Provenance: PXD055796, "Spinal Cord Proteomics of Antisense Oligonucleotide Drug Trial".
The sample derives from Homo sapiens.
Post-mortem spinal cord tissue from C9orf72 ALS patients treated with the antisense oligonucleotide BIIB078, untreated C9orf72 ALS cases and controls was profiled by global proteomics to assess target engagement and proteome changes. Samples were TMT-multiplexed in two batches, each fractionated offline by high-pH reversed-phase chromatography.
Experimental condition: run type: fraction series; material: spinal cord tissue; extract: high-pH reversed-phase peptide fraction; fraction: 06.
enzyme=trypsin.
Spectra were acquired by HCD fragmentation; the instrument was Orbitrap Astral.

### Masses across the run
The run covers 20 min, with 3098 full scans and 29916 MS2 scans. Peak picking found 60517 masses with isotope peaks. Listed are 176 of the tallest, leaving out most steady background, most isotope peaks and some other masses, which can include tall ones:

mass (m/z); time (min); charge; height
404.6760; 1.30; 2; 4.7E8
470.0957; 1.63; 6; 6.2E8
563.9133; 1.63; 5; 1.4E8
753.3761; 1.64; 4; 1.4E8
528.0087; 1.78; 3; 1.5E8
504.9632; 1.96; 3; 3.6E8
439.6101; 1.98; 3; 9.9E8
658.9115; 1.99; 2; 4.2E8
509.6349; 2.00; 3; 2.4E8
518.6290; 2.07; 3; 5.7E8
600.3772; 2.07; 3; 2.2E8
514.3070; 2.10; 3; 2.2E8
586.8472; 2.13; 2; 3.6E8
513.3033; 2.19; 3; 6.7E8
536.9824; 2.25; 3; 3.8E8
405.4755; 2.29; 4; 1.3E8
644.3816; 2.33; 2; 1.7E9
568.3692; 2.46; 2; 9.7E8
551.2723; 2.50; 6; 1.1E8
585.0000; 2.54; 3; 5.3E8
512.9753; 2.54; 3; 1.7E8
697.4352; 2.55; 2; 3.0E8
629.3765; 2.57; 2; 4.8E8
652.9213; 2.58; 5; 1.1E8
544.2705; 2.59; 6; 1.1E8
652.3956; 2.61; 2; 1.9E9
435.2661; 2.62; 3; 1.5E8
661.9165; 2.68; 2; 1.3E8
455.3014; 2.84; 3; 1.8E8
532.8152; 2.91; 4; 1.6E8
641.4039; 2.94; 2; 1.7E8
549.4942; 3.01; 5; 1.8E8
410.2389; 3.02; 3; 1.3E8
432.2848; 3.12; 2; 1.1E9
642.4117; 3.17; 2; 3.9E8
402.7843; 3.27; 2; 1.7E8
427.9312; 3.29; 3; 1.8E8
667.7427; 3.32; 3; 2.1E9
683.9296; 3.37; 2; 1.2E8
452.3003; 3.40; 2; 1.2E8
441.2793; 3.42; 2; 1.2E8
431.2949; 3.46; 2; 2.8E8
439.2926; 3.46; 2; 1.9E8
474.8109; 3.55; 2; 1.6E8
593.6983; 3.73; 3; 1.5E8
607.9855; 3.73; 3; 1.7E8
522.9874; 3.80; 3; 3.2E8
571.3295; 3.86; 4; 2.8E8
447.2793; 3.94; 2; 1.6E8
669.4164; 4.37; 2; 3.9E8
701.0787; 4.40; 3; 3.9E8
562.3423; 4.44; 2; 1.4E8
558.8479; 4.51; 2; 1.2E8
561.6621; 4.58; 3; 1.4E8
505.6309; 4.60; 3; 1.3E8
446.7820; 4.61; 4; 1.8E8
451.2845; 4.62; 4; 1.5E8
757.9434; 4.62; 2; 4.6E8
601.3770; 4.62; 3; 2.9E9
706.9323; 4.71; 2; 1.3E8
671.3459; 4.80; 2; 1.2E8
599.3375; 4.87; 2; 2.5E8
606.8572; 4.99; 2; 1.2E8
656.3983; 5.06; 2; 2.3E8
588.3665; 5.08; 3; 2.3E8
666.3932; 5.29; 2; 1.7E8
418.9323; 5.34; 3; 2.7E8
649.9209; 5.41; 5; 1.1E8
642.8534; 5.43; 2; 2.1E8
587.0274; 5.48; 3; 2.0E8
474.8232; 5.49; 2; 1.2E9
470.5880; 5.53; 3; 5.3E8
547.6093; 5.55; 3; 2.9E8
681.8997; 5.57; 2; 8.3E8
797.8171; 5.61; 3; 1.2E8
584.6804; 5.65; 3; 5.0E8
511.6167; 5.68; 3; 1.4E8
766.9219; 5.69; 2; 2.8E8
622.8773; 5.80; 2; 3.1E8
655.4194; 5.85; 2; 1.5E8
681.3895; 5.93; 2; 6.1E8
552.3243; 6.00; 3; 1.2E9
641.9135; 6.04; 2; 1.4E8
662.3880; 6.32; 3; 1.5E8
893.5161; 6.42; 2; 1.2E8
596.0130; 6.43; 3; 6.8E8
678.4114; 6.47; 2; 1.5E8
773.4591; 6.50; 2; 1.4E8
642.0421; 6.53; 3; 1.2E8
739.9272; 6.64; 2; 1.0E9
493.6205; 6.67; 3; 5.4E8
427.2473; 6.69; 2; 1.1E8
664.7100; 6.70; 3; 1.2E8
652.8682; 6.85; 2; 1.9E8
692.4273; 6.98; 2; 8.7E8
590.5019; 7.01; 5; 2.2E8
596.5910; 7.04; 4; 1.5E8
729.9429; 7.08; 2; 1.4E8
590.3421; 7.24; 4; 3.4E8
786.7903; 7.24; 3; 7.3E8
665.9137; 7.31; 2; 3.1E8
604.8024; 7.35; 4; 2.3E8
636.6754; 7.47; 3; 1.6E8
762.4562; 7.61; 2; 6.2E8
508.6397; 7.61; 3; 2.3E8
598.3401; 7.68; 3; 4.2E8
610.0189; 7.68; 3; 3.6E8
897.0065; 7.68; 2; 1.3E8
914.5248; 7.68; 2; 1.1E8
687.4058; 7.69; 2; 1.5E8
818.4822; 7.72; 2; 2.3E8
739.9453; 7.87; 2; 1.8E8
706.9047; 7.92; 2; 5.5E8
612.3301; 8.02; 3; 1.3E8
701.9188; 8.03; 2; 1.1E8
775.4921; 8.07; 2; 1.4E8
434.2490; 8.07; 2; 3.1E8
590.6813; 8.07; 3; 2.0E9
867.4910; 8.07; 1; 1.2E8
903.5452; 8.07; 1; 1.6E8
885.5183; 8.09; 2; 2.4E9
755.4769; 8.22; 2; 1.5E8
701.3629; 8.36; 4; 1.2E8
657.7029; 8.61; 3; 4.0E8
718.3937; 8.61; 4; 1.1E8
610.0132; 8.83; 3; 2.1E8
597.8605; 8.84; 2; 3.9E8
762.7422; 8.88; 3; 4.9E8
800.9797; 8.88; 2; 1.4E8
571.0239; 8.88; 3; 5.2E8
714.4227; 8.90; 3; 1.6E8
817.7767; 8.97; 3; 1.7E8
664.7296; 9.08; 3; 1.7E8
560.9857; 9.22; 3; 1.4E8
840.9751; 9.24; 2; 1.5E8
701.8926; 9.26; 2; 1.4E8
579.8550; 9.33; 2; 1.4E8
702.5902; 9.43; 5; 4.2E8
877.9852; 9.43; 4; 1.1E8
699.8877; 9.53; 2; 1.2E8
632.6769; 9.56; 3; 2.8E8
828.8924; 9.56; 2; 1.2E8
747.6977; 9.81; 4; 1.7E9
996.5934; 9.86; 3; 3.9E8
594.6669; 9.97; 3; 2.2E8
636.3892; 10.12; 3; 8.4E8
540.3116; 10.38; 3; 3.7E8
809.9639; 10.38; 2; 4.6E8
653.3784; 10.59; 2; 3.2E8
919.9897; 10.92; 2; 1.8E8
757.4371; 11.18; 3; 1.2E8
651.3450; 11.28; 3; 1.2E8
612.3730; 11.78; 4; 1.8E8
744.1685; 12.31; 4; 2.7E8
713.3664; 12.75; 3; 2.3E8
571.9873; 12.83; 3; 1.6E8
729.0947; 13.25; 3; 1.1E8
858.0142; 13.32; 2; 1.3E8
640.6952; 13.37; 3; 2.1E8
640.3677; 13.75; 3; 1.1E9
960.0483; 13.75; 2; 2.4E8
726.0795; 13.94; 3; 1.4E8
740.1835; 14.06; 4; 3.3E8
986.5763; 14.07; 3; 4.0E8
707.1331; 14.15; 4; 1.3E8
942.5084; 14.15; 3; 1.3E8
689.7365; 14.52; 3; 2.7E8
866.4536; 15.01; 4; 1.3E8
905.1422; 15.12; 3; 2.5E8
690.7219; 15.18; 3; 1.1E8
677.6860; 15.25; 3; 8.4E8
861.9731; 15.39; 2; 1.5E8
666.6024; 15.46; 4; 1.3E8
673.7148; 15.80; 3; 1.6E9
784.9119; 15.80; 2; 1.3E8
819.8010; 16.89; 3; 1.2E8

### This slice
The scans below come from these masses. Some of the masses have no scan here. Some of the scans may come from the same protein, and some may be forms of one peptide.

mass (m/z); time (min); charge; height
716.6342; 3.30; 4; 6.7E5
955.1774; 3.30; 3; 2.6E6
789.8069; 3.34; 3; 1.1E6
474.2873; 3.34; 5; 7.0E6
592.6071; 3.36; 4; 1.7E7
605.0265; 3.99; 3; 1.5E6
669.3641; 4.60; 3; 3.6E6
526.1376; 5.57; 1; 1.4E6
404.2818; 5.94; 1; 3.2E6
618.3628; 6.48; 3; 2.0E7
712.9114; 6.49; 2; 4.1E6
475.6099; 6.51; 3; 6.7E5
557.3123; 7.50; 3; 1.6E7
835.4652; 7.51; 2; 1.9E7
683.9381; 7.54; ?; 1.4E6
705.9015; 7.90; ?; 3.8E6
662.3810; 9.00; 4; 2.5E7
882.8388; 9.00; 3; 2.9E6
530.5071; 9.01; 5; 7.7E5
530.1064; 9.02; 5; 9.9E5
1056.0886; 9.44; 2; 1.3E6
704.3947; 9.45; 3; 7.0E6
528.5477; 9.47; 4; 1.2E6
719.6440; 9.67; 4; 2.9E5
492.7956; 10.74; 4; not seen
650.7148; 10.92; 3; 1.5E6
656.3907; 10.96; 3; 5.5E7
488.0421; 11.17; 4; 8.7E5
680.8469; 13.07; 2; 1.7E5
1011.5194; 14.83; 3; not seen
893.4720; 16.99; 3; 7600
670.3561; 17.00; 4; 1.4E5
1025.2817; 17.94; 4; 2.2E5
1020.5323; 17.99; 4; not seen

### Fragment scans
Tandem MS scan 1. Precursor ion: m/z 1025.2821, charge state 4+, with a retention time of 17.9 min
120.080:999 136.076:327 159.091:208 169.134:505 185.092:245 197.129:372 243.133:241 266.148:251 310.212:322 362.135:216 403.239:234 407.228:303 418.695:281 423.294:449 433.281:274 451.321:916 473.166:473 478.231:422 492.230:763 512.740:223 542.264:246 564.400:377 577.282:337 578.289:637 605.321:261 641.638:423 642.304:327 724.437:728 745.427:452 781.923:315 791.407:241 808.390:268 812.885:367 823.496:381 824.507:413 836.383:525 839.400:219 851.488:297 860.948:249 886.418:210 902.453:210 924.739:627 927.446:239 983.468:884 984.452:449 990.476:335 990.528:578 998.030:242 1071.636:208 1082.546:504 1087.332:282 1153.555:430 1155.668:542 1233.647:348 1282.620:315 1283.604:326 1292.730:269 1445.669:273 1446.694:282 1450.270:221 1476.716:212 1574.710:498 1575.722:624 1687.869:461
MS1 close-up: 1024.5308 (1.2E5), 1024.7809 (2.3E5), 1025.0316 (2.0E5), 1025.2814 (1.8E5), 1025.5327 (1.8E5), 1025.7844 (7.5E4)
Proposed peptides:
1. (tmtpro)-QC(cam)DQFVAEYEPVLIEILVEVM(ox)DPSFVC(cam)LK(tmtpro) with an M+3 precursor	70%
2. (tmtpro)-QC(cam)DQFVAEYEP(ox)VLIEILVEVMDPSFVC(cam)LK(tmtpro) with an M+3 precursor	10%
3. (tmtpro)-QC(cam)DQFVAEYEPVLIEILVEVMDP(ox)SFVC(cam)LK(tmtpro) with an M+3 precursor	10%
From: Prosaposin (PSAP, P07602)
Assigned peaks, assuming the first: immonium F 120.080 | y1 451.321 | b5 983.468 | y3 724.437 | b10 iso1 1575.722 | b4 836.383 | b6 1082.546 | b10 1574.710 | int(PVLI) 423.294 | b7 1153.555 | y4 iso1 824.507 | y4 823.496 | y2 564.400 | immonium Y 136.076 | int(PVL) 310.212 | b8 1282.620 | b1 433.281 | b9 1445.669 | a4 808.390

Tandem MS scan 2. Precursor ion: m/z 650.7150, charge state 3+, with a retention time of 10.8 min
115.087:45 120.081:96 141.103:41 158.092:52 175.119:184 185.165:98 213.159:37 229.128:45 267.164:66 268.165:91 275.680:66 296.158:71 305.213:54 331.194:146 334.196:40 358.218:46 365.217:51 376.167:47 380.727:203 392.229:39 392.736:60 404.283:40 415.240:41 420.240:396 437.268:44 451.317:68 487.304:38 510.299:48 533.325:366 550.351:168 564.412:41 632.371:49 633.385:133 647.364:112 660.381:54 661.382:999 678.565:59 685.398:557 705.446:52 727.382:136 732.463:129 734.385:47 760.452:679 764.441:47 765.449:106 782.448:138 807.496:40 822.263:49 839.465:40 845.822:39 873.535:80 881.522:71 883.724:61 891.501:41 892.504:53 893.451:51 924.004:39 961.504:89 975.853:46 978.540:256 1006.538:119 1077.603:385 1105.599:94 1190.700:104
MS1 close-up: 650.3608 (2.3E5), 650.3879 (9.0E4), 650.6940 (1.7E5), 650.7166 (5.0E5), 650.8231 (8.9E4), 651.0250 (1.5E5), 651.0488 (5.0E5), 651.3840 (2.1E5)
Proposed peptides:
1. (tmtpro)-DIQVIVN(-nh3)VPPTIQAR	75%
From: Neural cell adhesion molecule 1 (NCAM1, P13591), if the peptide is right
Assigned peaks: b3 661.382 | b4 760.452 | y6 685.398 | b1 420.240 | y10 1077.603 | b2 533.325 | y9 978.540 | y1 175.119 | y7 782.448 | a3 633.385 | int(VI-CO) 185.165 | y9-NH3 961.504 | b5 873.535 | int(VN(-nh3)V) 296.158 | y8 881.522 | cleaved tag 305.213 | y1-NH3 158.092 | y7-H2O 764.441 | y2-NH3 229.128 | y6-H2O(2+) 334.196 | int(VI) 213.159

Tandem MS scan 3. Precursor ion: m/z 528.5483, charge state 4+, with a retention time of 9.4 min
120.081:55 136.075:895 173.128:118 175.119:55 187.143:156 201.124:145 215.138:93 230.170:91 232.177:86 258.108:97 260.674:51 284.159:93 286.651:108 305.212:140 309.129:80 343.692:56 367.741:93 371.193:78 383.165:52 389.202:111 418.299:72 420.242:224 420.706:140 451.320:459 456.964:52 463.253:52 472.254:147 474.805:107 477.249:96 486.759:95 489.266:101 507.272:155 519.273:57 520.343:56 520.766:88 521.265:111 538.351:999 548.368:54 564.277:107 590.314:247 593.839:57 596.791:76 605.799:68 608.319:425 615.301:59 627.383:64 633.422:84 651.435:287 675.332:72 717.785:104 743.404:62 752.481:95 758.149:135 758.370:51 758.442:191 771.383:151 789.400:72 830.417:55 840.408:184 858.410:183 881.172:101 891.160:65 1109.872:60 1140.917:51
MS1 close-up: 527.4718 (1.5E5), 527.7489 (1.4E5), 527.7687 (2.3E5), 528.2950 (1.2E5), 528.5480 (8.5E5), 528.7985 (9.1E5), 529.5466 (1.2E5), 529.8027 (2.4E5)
Proposed peptides:
1. (tmtpro)-DSTYSLSSTLTLSK(tmtpro)	99%
From: Immunoglobulin kappa constant (IGKC, P01834) (or a close relative)
Assigned peaks: y2 538.351 | immonium Y 136.075 | y1 451.320 | b3 608.319 | y3 651.435 | b3-H2O 590.314 | b1 420.242 | b5-H2O 840.408 | b5 858.410 | int(TL-CO) 187.143 | b2 507.272 | b4 771.383 | int(SL) 201.124 | cleaved tag 305.212 | int(SL-CO) 173.128 | int(LSST) 389.202 | y6-H2O(2+) 474.805 | b2-H2O 489.266 | y4 752.481 | int(TL) 215.138 | y4-H2O(2+) 367.741 | y3-H2O 633.422 | y9(2+) 627.383 | y2-H2O 520.343 | a5 830.417 | y2-H2O(2+) 260.674

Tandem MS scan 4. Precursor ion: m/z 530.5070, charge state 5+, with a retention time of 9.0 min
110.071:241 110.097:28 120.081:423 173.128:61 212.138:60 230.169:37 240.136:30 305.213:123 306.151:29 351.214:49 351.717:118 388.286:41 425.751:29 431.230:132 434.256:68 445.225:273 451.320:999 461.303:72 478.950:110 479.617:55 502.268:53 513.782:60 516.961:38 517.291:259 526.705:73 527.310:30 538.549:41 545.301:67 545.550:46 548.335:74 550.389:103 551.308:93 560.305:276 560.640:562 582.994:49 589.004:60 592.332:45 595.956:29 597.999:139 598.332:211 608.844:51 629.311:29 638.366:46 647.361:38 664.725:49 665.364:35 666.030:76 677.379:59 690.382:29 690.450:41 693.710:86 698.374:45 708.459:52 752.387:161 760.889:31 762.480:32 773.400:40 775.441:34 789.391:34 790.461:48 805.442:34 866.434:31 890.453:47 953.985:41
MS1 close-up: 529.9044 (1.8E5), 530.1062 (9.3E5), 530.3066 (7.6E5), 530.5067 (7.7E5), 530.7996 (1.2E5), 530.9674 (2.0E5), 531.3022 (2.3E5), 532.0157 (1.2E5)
Proposed peptides:
1. (tmtpro)-EFGGGHIK(tmtpro)DELFGTVK(tmtpro) with an M+2 precursor	99%
From: Twinfilin-2 (TWF2, Q6IBS0)
Assigned peaks: y1 451.320 | b10(3+) iso1 560.640 | immonium F 120.081 | b10(3+) 560.305 | b6(2+) 445.225 | b9(3+) 517.291 | immonium H 110.071 | y8-NH3(2+) 598.332 | b5 752.387 | b11(3+) 597.999 | cleaved tag 305.213 | b8(3+) 478.950 | y2 550.389 | b13(3+) 666.030 | int(K(tmtpro)D) 548.335 | precursor-NH3(5+) 526.705 | b1 434.256 | int(K(tmtpro)DE) 677.379 | y4 708.459 | int(IK(tmtpro)DE) 790.461 | y4-H2O 690.450 | b9(2+) 775.441

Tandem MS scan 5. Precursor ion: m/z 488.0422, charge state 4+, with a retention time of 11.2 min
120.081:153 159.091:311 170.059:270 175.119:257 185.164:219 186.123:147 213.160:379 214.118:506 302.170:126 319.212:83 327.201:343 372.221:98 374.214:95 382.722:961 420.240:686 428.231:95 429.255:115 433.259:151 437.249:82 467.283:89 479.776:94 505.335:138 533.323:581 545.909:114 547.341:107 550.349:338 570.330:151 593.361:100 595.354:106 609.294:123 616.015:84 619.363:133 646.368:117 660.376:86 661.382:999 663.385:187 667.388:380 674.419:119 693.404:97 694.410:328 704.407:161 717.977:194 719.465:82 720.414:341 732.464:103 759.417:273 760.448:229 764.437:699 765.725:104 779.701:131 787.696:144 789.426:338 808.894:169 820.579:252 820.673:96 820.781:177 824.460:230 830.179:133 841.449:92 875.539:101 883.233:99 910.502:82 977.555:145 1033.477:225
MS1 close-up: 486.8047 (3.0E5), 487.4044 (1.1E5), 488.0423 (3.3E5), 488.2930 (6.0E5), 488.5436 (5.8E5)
Proposed peptides:
1. (tmtpro)-DIQVIVNVPPT(-h2o)IQAR	85%
From: Neural cell adhesion molecule 1 (NCAM1, P13591)
Assigned peaks: b3 661.382 | y7(2+) 382.722 | y7 764.437 | b1 420.240 | b2 533.323 | y6 667.388 | int(IVN) 327.201 | y1 175.119 | b4 760.448 | y5 570.330 | y9 977.555 | a2 505.335 | y11(2+) 595.354 | y3 374.214

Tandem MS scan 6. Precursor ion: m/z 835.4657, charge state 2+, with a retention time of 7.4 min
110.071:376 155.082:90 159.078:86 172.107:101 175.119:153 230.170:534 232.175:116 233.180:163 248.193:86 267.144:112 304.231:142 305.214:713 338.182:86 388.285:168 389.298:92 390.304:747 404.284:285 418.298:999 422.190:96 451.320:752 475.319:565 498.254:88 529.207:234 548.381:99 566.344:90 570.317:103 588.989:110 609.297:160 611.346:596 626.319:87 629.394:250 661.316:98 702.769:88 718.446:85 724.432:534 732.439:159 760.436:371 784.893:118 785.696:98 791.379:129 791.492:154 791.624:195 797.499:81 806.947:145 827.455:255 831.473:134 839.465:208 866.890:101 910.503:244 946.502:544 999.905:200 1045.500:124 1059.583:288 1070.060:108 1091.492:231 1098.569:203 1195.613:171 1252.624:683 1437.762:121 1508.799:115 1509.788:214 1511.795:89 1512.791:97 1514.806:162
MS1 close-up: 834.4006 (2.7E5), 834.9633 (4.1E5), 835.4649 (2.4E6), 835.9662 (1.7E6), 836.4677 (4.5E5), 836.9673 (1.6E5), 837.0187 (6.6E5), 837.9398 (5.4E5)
Proposed peptides:
1. (tmtpro)-LGPGMADIC(cam)K(tmtpro)	99%
From: Prosaposin (PSAP, P07602)
Assigned peaks: b1 418.298 | y1 451.320 | a1 390.304 | cleaved tag 305.214 | y9 1252.624 | y2 611.346 | b2 475.319 | b7 946.502 | y3 724.432 | b5 760.436 | b8 1059.583 | b4 629.394 | y5 910.503 | y4 839.465 | y7 1098.569 | y8 1195.613 | a5 732.439 | b6 831.473 | int(GP) 155.082

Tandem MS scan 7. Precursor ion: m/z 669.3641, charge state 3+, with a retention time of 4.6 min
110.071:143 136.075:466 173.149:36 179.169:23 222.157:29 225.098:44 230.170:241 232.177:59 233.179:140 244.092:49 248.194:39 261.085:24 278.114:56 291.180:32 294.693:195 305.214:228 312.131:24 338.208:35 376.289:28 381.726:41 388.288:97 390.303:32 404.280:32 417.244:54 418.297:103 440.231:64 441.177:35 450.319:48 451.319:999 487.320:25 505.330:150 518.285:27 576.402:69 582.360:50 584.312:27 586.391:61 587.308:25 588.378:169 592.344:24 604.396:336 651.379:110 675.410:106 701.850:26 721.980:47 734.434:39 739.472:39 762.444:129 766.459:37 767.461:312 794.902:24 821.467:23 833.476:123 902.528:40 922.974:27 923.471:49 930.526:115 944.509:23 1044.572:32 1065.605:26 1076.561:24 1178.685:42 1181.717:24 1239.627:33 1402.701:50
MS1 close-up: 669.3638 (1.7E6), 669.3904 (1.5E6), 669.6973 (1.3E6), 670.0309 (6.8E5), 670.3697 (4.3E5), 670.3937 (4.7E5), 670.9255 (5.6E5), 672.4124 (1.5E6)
Proposed peptides:
1. (tmtpro)-ISVYYNEASSHK(tmtpro)	99%
From: Tubulin beta-3 chain (TUBB3, Q13509)
Assigned peaks: y1 451.319 | immonium Y 136.075 | b3 604.396 | b4 767.461 | cleaved tag 305.214 | y2(2+) 294.693 | y2 588.378 | b2 505.330 | immonium H 110.071 | y4 762.444 | y5 833.476 | b5 930.526 | y3 675.410 | b1 418.297 | a3 576.402 | b3-H2O 586.391 | int(YN) 278.114 | y5(2+) 417.244 | y9 1402.701 | int(NE) 244.092 | int(SH) 225.098 | y4(2+) 381.726 | a5 902.528 | y3(2+) 338.208 | int(YYN) 441.177 | y8 1239.627 | b6 1044.572 | a1 390.303 | y9(2+) 701.850 | b2-H2O 487.320 | y11(2+) 794.902 | y7 1076.561 | int(SSH) 312.131 | y6-H2O 944.509

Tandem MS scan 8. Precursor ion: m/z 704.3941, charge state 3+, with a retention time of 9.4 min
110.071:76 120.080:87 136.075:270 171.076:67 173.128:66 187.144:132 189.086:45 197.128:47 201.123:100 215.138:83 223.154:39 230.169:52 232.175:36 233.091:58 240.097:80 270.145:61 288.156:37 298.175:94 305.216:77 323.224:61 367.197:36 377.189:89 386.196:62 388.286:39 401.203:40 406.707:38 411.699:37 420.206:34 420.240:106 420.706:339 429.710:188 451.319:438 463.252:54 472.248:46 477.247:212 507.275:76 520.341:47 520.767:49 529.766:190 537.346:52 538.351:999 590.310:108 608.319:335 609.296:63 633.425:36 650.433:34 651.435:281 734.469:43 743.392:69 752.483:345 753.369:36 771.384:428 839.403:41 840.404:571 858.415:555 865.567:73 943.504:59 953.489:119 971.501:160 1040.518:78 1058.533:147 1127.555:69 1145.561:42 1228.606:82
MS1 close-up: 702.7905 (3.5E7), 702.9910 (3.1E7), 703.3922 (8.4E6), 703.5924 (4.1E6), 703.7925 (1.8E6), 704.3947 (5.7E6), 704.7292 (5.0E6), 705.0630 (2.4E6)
Same neutral mass as scan 3, at another charge and at about the same time. Shared peaks include scan 3's b2, b3, b4, b5, y1, y2, y3 and y4.
Proposed peptides:
1. (tmtpro)-DSTYSLSSTLTLSK(tmtpro)	99%
From: Immunoglobulin kappa constant (IGKC, P01834) (or a close relative)
Assigned peaks: y2 538.351 | b5-H2O 840.404 | b5 858.415 | y1 451.319 | b4 771.384 | y4 752.483 | b3 608.319 | y3 651.435 | immonium Y 136.075 | b6 971.501 | b7 1058.533 | int(TL-CO) 187.144 | b6-H2O 953.489 | b3-H2O 590.310 | b1 420.240 | int(SL) 201.123 | int(TL) 215.138 | b9-H2O 1228.606 | b7-H2O 1040.518 | cleaved tag 305.216 | b2 507.275 | y5 865.567 | a4 743.392 | b8-H2O 1127.555 | int(ST-H2O) 171.076 | int(SL-CO) 173.128 | int(SLS-H2O) 270.145 | a6 943.504 | y2-H2O 520.341 | int(TL-H2O) 197.128 | int(ST) 189.086 | y4-H2O 734.469 | b8 1145.561 | int(SLS) 288.156 | b4-H2O 753.369 | y3-H2O 633.425

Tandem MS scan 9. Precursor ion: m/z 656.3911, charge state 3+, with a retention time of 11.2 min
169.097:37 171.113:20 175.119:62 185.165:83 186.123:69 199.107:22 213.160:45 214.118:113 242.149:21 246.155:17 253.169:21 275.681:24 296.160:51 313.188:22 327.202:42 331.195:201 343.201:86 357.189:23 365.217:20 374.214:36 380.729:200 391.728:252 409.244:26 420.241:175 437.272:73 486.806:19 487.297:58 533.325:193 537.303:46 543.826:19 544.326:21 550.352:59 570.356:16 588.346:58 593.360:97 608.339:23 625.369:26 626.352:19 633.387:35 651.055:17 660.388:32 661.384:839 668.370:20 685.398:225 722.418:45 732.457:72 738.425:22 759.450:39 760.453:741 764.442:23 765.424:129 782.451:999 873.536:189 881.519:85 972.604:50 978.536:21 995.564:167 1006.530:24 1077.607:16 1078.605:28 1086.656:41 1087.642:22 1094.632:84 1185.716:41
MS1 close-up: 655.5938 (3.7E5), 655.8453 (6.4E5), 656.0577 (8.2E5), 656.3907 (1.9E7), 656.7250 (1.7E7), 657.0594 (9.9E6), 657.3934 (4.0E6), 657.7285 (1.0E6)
Relative to scan 5, this peptide measures about 18.01 Da heavier. Shared peaks include that scan's b1, b2, b3, b4, y1 and y3. Moved by the same mass, divided by the ion's charge: scan 5's y5 to 588.346, y6 to 685.398, y7 to 782.451, y7(2+) to 391.728, y9 to 995.564.
Proposed peptides:
1. (tmtpro)-DIQVIVNVPPTIQAR	99%
From: Neural cell adhesion molecule 1 (NCAM1, P13591)
Assigned peaks: y7 782.451 | b3 661.384 | b4 760.453 | y7(2+) 391.728 | y6 685.398 | b2 533.325 | b5 873.536 | b1 420.241 | y9 995.564 | y7-NH3 765.424 | int(VN) 214.118 | y6(2+) 343.201 | y8 881.519 | y10 1094.632 | int(VI-CO) 185.165 | a4 732.457 | int(VN-CO) 186.123 | y1 175.119 | y5 588.346 | y4 487.297 | int(PPT) 296.160 | b6 972.604 | int(PPTIQ) 537.303 | int(VI) 213.160 | int(IVN) 327.202 | b7 1086.656 | b8 1185.716 | y3 374.214 | a3 633.387 | int(PPTI) 409.244 | y7-H2O 764.442 | int(PPTIQA) 608.339 | y3-NH3 357.189 | int(VNV) 313.188 | int(PT) 199.107 | int(IQ) 242.149 | y9-NH3 978.536 | int(PT-CO) 171.113 | y6-NH3 668.370 | y2 246.155 | y10-NH3 1077.607

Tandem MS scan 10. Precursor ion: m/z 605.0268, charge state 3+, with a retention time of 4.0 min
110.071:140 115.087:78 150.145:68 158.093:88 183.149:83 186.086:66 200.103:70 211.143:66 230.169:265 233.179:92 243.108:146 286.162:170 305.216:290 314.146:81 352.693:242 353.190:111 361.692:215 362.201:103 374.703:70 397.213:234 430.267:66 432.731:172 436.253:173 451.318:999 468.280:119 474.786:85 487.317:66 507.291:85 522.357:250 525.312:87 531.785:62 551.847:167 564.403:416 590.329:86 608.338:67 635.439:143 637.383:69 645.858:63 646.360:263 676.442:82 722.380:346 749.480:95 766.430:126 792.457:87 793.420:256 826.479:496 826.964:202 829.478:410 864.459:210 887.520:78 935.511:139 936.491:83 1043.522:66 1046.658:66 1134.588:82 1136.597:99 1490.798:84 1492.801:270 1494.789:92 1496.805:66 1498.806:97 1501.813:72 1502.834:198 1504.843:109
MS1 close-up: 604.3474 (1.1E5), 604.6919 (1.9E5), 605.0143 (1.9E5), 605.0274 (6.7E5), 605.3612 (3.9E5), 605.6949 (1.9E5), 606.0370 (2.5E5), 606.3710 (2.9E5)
Proposed peptides:
1. (tmtpro)-YK(tmtpro)FEDAK(tmtpro)	90%
From: Ankyrin-3 (ANK3, Q12955)
Assigned peaks: y1 451.318 | cleaved tag 305.216 | b5(2+) 646.360 | y2 522.357 | y4 766.430 | b1 468.280 | y3 637.383
Probably co-isolated: (tmtpro)-MATNAAAQNAIK(tmtpro), charge 3, m/z 604.68; its peaks: b2 507.291 | y2 564.403 | b3 608.338 | y3 635.439 | b4 722.380 | y4 749.480 | b5 793.420 | b6 864.459

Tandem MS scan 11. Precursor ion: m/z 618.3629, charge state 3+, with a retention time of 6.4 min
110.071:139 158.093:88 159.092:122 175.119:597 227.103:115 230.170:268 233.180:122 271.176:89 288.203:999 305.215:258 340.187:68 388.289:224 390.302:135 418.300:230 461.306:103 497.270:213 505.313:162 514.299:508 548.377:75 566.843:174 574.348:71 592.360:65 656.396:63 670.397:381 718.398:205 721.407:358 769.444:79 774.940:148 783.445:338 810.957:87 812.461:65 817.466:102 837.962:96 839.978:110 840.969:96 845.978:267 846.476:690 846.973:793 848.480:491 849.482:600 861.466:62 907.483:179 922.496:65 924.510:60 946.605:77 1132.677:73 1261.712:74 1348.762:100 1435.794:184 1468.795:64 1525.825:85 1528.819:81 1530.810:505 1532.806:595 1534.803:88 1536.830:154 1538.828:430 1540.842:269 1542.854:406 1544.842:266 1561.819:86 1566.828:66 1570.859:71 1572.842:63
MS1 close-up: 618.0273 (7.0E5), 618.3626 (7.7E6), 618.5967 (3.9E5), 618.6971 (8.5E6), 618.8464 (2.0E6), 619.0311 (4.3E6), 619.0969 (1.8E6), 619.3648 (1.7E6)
Proposed peptides:
1. (tmtpro)-LSSEWK(tmtpro)PEIR	99%
From: Neural cell adhesion molecule 1 (NCAM1, P13591)
Assigned peaks: y2 288.203 | y1 175.119 | y4 514.299 | b6(2+) 670.397 | b4 721.407 | b8(2+) 783.445 | cleaved tag 305.215 | b1 418.300 | y4-NH3 497.270 | y9(2+) 718.398 | y9 1435.794 | b5 907.483 | y6(2+) 566.843 | b8-NH3(2+) 774.940 | a1 390.302 | immonium W 159.092 | b9(2+) 839.978 | y8 1348.762 | y2-NH3 271.176 | y1-NH3 158.093 | y5 946.605 | y7 1261.712 | y6 1132.677 | b3-H2O 574.348 | int(PEI) 340.187 | b3 592.360

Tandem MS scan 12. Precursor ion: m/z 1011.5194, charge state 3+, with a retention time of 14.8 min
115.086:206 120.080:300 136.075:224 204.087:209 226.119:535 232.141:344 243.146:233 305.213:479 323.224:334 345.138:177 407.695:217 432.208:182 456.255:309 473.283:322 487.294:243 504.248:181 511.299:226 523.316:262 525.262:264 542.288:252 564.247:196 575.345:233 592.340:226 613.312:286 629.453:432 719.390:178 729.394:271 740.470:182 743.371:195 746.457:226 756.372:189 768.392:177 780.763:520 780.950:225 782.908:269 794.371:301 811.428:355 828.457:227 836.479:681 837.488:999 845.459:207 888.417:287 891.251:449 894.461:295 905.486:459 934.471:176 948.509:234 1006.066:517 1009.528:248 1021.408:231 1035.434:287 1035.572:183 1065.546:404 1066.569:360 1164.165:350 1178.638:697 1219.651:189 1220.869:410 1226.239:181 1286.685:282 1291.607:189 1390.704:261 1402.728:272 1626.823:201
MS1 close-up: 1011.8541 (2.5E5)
Proposed peptides:
1. (tmtpro)-AFSLNPQQSEFATELGYQMILQGR	90%
From: Tetratricopeptide repeat protein 21B (TTC21B, Q7Z4L5)
Assigned peaks: b5 837.488 | y10 1178.638 | cleaved tag 305.213 | y9 1065.546 | y2 232.141 | y4 473.283 | y4-NH3 456.255 | immonium F 120.080 | b2 523.316 | y12-H2O 1390.704 | b3-H2O 592.340 | immonium Y 136.075 | y7 845.459 | y14 1626.823 | int(QSE) 345.138

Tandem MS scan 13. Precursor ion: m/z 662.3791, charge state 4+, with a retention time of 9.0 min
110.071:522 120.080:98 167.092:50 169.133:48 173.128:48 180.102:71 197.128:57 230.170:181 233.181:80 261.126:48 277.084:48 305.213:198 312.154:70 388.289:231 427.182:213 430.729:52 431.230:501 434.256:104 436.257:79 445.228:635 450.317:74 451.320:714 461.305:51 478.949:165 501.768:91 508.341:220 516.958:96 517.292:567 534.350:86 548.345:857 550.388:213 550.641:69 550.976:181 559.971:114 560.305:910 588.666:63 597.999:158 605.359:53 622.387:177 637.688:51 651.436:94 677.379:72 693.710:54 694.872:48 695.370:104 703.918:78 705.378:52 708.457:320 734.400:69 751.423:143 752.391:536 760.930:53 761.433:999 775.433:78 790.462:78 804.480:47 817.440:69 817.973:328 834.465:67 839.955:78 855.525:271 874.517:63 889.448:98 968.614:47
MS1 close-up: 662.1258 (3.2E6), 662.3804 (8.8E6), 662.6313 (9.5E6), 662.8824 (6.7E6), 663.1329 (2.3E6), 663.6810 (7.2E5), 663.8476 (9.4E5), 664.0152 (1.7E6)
Proposed peptides:
1. (tmtpro)-EFGGGHIK(tmtpro)DELFGTVK(tmtpro)	99%
From: Twinfilin-2 (TWF2, Q6IBS0)
Assigned peaks: b10(3+) 560.305 | y1 451.320 | b6(2+) 445.228 | b9(3+) 517.292 | b5 752.391 | immonium H 110.071 | y4 708.457 | y5 855.525 | y2 550.388 | cleaved tag 305.213 | b8(3+) 478.949 | b11(3+) 597.999 | b4 695.370 | b1 434.256 | immonium F 120.080 | b6 889.448 | y3 651.436 | b7(2+) 501.768 | int(IK(tmtpro)DE) 790.462 | b9(2+) 775.433 | b10(2+) 839.955 | int(K(tmtpro)DE) 677.379 | y6 968.614

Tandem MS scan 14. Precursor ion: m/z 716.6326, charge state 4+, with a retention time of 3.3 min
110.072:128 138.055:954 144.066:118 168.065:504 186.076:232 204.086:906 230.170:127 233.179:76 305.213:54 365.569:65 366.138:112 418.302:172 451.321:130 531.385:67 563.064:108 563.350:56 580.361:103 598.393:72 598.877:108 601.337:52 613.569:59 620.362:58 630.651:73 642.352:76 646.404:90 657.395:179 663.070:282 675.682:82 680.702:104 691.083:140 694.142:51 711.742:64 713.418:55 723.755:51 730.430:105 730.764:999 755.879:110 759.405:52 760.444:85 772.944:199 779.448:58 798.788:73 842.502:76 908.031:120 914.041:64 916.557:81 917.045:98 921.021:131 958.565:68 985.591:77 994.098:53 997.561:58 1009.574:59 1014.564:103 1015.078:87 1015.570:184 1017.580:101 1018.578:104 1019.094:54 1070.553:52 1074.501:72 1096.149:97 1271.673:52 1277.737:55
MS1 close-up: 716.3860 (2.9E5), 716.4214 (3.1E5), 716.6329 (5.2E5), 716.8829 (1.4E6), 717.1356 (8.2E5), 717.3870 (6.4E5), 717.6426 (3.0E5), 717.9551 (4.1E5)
Proposed peptides:
1. (tmtpro)-LIDNN(HexNAc2Hex2Fuc1)K(tmtpro)TEK(tmtpro)	90%
From: Prosaposin (PSAP, P07602)
Assigned peaks: Y1(3+) 730.764 | HexNAc fragment oxonium 138.055 | HexNAc oxonium 204.086 | HexNAc-2H2O oxonium 168.065 | Y0(3+) 663.070 | HexNAc-H2O oxonium 186.076 | b1 418.302 | y1 451.321 | HexNAc fragment oxonium 144.066 | HexHexNAc oxonium 366.138 | y2 580.361 | b3 646.404 | b4 760.444 | b2 531.385 | Y1+Fuc(3+) 779.448 | cleaved tag 305.213 | Y0(2+) 994.098

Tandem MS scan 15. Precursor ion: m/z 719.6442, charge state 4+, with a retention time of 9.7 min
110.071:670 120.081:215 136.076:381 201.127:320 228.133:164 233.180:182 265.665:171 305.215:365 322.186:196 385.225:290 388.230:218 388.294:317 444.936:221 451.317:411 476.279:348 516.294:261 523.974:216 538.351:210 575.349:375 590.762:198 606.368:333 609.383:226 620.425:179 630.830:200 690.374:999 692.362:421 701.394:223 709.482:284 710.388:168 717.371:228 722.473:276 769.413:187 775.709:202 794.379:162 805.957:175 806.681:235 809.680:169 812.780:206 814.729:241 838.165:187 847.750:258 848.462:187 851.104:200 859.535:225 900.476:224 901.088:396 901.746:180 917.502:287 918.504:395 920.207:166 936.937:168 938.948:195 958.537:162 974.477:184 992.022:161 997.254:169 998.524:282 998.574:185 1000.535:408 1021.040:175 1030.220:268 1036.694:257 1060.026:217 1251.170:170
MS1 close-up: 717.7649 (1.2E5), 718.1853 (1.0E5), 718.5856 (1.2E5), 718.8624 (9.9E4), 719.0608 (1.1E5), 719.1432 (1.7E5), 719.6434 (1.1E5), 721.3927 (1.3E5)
Proposed peptides:
1. (tmtpro)-NGVDINIC(cam)NQNGLNALHLASK(tmtpro) with an M+2 precursor	98%
From: Ankyrin-3 (ANK3, Q12955)
Assigned peaks: b4 690.374 | immonium H 110.071 | y1 451.317 | b6 iso1 918.504 | b3 575.349 | cleaved tag 305.215 | b2 476.279 | b6 917.502 | y4 722.473 | y3 609.383 | y5 859.535 | b6-NH3 900.476 | y12(3+) 523.974 | y2 538.351 | int(ALH) 322.186

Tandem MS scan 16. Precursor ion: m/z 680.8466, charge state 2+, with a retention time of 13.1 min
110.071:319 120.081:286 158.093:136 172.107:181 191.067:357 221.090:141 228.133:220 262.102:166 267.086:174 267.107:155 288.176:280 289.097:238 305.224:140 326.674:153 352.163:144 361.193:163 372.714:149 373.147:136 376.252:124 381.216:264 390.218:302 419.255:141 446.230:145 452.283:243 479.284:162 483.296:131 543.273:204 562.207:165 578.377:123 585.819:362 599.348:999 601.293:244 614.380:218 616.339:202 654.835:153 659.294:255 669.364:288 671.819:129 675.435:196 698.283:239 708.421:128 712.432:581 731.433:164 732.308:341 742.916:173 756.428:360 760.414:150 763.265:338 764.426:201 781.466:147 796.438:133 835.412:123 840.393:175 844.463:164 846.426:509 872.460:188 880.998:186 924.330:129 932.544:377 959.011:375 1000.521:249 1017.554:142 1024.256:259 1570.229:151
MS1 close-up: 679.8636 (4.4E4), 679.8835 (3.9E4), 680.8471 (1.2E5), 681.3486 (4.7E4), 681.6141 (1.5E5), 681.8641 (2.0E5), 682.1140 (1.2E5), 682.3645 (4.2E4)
Proposed peptides:
1. (tmtpro)-FFLC(cam)QVAGD	99%
From: Neural cell adhesion molecule 1 (NCAM1, P13591)
Assigned peaks: b2 599.348 | b3 712.432 | y2 191.067 | immonium F 120.081 | b5 1000.521 | b1 452.283 | int(VAG) 228.133 | b4 872.460 | y3 262.102 | a4 844.463

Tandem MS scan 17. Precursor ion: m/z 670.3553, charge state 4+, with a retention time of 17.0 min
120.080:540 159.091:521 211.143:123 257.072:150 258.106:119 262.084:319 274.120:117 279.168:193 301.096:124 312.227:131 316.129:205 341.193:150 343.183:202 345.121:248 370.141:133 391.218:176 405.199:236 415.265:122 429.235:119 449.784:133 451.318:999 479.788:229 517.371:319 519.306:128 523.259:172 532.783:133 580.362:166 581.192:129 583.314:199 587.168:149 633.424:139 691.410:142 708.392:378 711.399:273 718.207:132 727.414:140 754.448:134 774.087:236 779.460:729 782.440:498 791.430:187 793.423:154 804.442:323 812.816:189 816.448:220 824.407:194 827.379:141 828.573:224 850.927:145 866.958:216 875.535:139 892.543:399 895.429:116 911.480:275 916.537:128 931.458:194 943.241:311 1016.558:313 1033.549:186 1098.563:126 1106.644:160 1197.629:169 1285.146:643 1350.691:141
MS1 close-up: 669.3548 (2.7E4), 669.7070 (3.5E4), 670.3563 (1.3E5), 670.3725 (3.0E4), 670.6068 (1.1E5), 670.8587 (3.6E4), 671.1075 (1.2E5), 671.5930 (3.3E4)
Proposed peptides:
1. (tmtpro)-VIFDIVDLC(cam)TTWEAMEK(tmtpro)	99%
From: Aldo-keto reductase family 1 member C3 (AKR1C3, P42330)
Assigned peaks: y1 451.318 | b4 779.460 | immonium F 120.080 | immonium W 159.091 | y4 782.440 | b5 892.543 | b2 517.371 | y5 911.480 | y3 711.399 | y2 580.362 | b7 1106.644

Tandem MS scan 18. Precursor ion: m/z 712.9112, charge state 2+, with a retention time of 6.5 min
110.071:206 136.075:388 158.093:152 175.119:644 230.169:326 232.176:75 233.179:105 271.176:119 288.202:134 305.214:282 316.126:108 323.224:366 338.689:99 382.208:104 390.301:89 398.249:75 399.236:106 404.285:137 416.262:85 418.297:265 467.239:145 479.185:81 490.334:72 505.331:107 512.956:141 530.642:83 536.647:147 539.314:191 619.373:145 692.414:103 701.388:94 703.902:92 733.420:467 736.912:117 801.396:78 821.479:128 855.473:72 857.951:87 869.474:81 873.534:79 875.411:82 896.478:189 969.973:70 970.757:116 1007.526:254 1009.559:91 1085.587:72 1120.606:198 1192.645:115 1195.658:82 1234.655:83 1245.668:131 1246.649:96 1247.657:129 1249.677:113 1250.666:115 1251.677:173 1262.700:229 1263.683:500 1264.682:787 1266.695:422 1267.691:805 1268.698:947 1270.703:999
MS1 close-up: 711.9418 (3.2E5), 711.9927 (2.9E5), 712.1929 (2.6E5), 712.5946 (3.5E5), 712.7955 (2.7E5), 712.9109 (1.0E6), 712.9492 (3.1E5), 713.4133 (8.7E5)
Proposed peptides:
1. (tmtpro)-LSNNYLQIR	99%
From: Neural cell adhesion molecule 1 (NCAM1, P13591)
Assigned peaks: y1 175.119 | b4 733.420 | immonium Y 136.075 | cleaved tag 305.214 | b1 418.297 | y8 1007.526 | b7-NH3 1120.606 | b5 896.478 | y1-NH3 158.093 | b3 619.373 | y2 288.202 | y2-NH3 271.176 | int(SNN) 316.126 | b2 505.331 | y3-NH3 399.236 | y5 692.414 | precursor-H2O(2+) 703.902 | b6 1009.559 | a1 390.301 | y3 416.262 | int(SNNY) 479.185 | y3-H2O 398.249

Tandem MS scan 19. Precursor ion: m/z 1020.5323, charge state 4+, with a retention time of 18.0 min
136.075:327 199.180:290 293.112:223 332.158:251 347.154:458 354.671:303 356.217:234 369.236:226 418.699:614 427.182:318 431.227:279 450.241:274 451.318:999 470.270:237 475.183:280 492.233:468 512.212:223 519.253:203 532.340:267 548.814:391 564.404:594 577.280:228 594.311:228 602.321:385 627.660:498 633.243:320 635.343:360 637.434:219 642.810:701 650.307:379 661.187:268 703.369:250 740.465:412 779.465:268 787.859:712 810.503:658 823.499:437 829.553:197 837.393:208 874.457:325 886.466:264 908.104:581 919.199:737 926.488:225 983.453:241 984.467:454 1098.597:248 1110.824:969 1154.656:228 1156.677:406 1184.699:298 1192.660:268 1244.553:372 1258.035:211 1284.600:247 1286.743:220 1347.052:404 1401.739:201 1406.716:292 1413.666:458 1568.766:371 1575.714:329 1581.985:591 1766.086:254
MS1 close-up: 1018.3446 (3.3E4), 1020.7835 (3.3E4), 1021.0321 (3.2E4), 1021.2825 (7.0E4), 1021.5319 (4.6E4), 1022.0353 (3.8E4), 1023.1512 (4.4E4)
Proposed peptides:
1. (tmtpro)-QC(cam)DQFVAEYEPVLIEILVEVMDPSFVC(cam)LK(tmtpro)	90%
From: Prosaposin (PSAP, P07602)
Assigned peaks: y1 451.318 | y2 564.404 | y4 823.499 | y8(2+) 635.343 | immonium Y 136.075 | y16(2+) 1098.597 | b5 983.453 | y7 1154.656

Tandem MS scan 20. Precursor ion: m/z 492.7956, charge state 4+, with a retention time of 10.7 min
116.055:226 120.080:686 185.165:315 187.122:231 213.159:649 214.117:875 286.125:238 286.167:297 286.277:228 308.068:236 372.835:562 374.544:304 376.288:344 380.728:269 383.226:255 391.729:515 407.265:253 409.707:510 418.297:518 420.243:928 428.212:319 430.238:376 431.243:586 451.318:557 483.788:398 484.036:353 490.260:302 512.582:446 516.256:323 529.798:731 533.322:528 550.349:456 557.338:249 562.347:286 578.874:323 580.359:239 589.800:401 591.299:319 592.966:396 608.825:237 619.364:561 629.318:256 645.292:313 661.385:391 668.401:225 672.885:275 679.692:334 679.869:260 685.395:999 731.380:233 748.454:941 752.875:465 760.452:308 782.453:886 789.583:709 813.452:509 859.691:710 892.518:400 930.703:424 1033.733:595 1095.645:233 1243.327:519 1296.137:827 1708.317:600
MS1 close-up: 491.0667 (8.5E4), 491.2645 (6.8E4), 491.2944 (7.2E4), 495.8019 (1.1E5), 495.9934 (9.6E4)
Proposed peptides:
1. (tmtpro)-DIQVIVNVPPTIQAR with an M+1 precursor	90%
From: Neural cell adhesion molecule 1 (NCAM1, P13591)
Assigned peaks: y6 685.395 | b1 420.243 | y7 782.453 | b2 533.322 | y7(2+) 391.729 | b3 661.385 | b4 760.452 | y5-NH3(2+) 286.167

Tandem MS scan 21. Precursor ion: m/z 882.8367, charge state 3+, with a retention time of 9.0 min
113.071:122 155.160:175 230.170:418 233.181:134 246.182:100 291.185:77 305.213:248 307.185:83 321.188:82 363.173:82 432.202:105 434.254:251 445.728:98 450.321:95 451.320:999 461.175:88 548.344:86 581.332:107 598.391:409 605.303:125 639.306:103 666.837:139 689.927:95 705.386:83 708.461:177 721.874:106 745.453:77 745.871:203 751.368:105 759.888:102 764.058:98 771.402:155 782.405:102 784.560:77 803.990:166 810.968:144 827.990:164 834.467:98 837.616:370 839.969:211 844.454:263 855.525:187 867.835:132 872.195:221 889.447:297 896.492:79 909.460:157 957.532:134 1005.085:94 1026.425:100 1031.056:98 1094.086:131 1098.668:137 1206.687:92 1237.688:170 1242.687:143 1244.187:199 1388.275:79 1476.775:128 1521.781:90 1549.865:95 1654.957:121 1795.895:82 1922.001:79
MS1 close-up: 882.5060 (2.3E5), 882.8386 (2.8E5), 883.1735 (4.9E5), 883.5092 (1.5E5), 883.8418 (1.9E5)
The same neutral mass as scan 13, in a different charge state and at about the same time. Shared peaks include scan 13's b1, b6, b10(2+), y1, y4 and y5.
Proposed peptides:
1. (tmtpro)-EFGGGHIK(tmtpro)DELFGTVK(tmtpro)	99%
From: Twinfilin-2 (TWF2, Q6IBS0)
Assigned peaks: y1 451.320 | b6 889.447 | b1 434.254 | cleaved tag 305.213 | b10(2+) 839.969 | y5 855.525 | y4 708.461 | b2 581.332 | b9 1549.865 | y13(2+) 1005.085 | b12-NH3 1922.001 | b11(2+) 896.492

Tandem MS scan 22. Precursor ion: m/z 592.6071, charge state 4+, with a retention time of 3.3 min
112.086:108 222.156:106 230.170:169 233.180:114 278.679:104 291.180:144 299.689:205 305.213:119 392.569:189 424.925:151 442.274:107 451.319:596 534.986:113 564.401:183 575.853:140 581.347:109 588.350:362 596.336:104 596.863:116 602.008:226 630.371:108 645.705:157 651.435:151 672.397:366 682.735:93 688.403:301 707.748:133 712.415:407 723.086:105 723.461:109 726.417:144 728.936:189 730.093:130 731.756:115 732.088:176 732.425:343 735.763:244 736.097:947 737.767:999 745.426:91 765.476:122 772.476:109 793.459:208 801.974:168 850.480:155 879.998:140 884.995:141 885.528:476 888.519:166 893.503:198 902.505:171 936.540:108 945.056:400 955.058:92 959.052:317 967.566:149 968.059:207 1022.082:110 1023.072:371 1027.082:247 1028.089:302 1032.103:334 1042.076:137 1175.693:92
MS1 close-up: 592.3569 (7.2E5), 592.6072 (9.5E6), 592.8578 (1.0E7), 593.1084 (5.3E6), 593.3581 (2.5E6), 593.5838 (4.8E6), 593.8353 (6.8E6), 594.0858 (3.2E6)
Proposed peptides:
1. (tmtpro)-HRPELVRPALENSLK(tmtpro)	99%
From: Aldo-keto reductase family 1 member C3 (AKR1C3, P42330)
Assigned peaks: y1 451.319 | y13(2+) 885.528 | b9-NH3(2+) 672.397 | y8(2+) 588.350 | b14(2+) 959.052 | b13(3+) 602.008 | b11-NH3(2+) 793.459 | b2(2+) 299.689 | b13-H2O(2+) 893.503 | b10-NH3(2+) 728.936 | y2 564.401 | b13(2+) 902.505 | b11(2+) 801.974 | b12-NH3(2+) 850.480 | y3 651.435 | b2-NH3(2+) 291.180 | y4 765.476 | cleaved tag 305.213 | b7(2+) 596.863 | b11(3+) 534.986 | y11(2+) 772.476 | b2-NH3 581.347 | immonium R-NH3 112.086 | b1 442.274 | y14-NH3(2+) 955.058 | y8 1175.693

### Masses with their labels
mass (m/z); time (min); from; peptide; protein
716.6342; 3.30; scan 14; (tmtpro)-LIDNN(HexNAc2Hex2Fuc1)K(tmtpro)TEK(tmtpro); PSAP
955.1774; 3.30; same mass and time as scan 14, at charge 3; (tmtpro)-LIDNN(HexNAc2Hex2Fuc1)K(tmtpro)TEK(tmtpro); PSAP
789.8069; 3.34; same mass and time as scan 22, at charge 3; (tmtpro)-HRPELVRPALENSLK(tmtpro); AKR1C3
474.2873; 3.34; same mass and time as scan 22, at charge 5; (tmtpro)-HRPELVRPALENSLK(tmtpro); AKR1C3
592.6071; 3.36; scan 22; (tmtpro)-HRPELVRPALENSLK(tmtpro); AKR1C3
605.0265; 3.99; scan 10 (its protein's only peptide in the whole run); (tmtpro)-YK(tmtpro)FEDAK(tmtpro); ANK3 (rests on one peptide)
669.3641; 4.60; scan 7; (tmtpro)-ISVYYNEASSHK(tmtpro); TUBB3
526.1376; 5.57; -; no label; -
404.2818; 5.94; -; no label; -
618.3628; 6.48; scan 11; (tmtpro)-LSSEWK(tmtpro)PEIR; NCAM1
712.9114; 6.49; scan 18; (tmtpro)-LSNNYLQIR; NCAM1
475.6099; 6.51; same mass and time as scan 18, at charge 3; (tmtpro)-LSNNYLQIR; NCAM1
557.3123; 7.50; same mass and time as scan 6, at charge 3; (tmtpro)-LGPGMADIC(cam)K(tmtpro); PSAP
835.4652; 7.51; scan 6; (tmtpro)-LGPGMADIC(cam)K(tmtpro); PSAP
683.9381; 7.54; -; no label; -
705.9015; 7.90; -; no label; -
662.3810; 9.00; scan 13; (tmtpro)-EFGGGHIK(tmtpro)DELFGTVK(tmtpro); TWF2
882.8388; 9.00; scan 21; (tmtpro)-EFGGGHIK(tmtpro)DELFGTVK(tmtpro); TWF2
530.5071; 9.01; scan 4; (tmtpro)-EFGGGHIK(tmtpro)DELFGTVK(tmtpro) with an M+2 precursor; TWF2
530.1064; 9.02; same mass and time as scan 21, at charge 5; (tmtpro)-EFGGGHIK(tmtpro)DELFGTVK(tmtpro); TWF2
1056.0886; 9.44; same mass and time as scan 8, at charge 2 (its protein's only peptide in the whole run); (tmtpro)-DSTYSLSSTLTLSK(tmtpro); IGKC (or a close relative) (rests on one peptide)
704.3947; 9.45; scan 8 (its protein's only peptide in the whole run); (tmtpro)-DSTYSLSSTLTLSK(tmtpro); IGKC (or a close relative) (rests on one peptide)
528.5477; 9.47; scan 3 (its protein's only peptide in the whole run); (tmtpro)-DSTYSLSSTLTLSK(tmtpro); IGKC (or a close relative) (rests on one peptide)
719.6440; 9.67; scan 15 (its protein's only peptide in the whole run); (tmtpro)-NGVDINIC(cam)NQNGLNALHLASK(tmtpro) with an M+2 precursor; ANK3 (rests on one peptide)
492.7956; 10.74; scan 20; (tmtpro)-DIQVIVNVPPTIQAR with an M+1 precursor; NCAM1
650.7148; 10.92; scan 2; (tmtpro)-DIQVIVN(-nh3)VPPTIQAR (uncertain); NCAM1, if the peptide is right
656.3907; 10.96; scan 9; (tmtpro)-DIQVIVNVPPTIQAR; NCAM1
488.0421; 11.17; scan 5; (tmtpro)-DIQVIVNVPPT(-h2o)IQAR; NCAM1
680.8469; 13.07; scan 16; (tmtpro)-FFLC(cam)QVAGD; NCAM1
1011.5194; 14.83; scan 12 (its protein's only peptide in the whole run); (tmtpro)-AFSLNPQQSEFATELGYQMILQGR; TTC21B (rests on one peptide)
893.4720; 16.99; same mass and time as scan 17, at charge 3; (tmtpro)-VIFDIVDLC(cam)TTWEAMEK(tmtpro); AKR1C3
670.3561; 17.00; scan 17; (tmtpro)-VIFDIVDLC(cam)TTWEAMEK(tmtpro); AKR1C3
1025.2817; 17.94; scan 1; (tmtpro)-QC(cam)DQFVAEYEPVLIEILVEVM(ox)DPSFVC(cam)LK(tmtpro) with an M+3 precursor (site uncertain); PSAP
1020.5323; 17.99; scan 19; (tmtpro)-QC(cam)DQFVAEYEPVLIEILVEVMDPSFVC(cam)LK(tmtpro); PSAP

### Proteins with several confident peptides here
- Scans 1, 6, 14 and 19: 3 peptides of Prosaposin (PSAP, P07602). These scans cover residues 233-242, 328-336 and 450-478 of its 524 residues.
- Scans 5, 9, 11, 16, 18 and 20: 4 peptides of Neural cell adhesion molecule 1 (NCAM1, P13591). These scans cover residues 38-46, 169-177, 203-217 and 652-661 of its 858 residues. Scan 2 may belong here too.
- Scans 10 and 15: 2 peptides of Ankyrin-3 (ANK3, Q12955). These scans cover residues 63-83 and 2051-2057 of its 4377 residues.
- Scans 17 and 22: 2 peptides of Aldo-keto reductase family 1 member C3 (AKR1C3, P42330). These scans cover residues 90-104 and 137-153 of its 323 residues.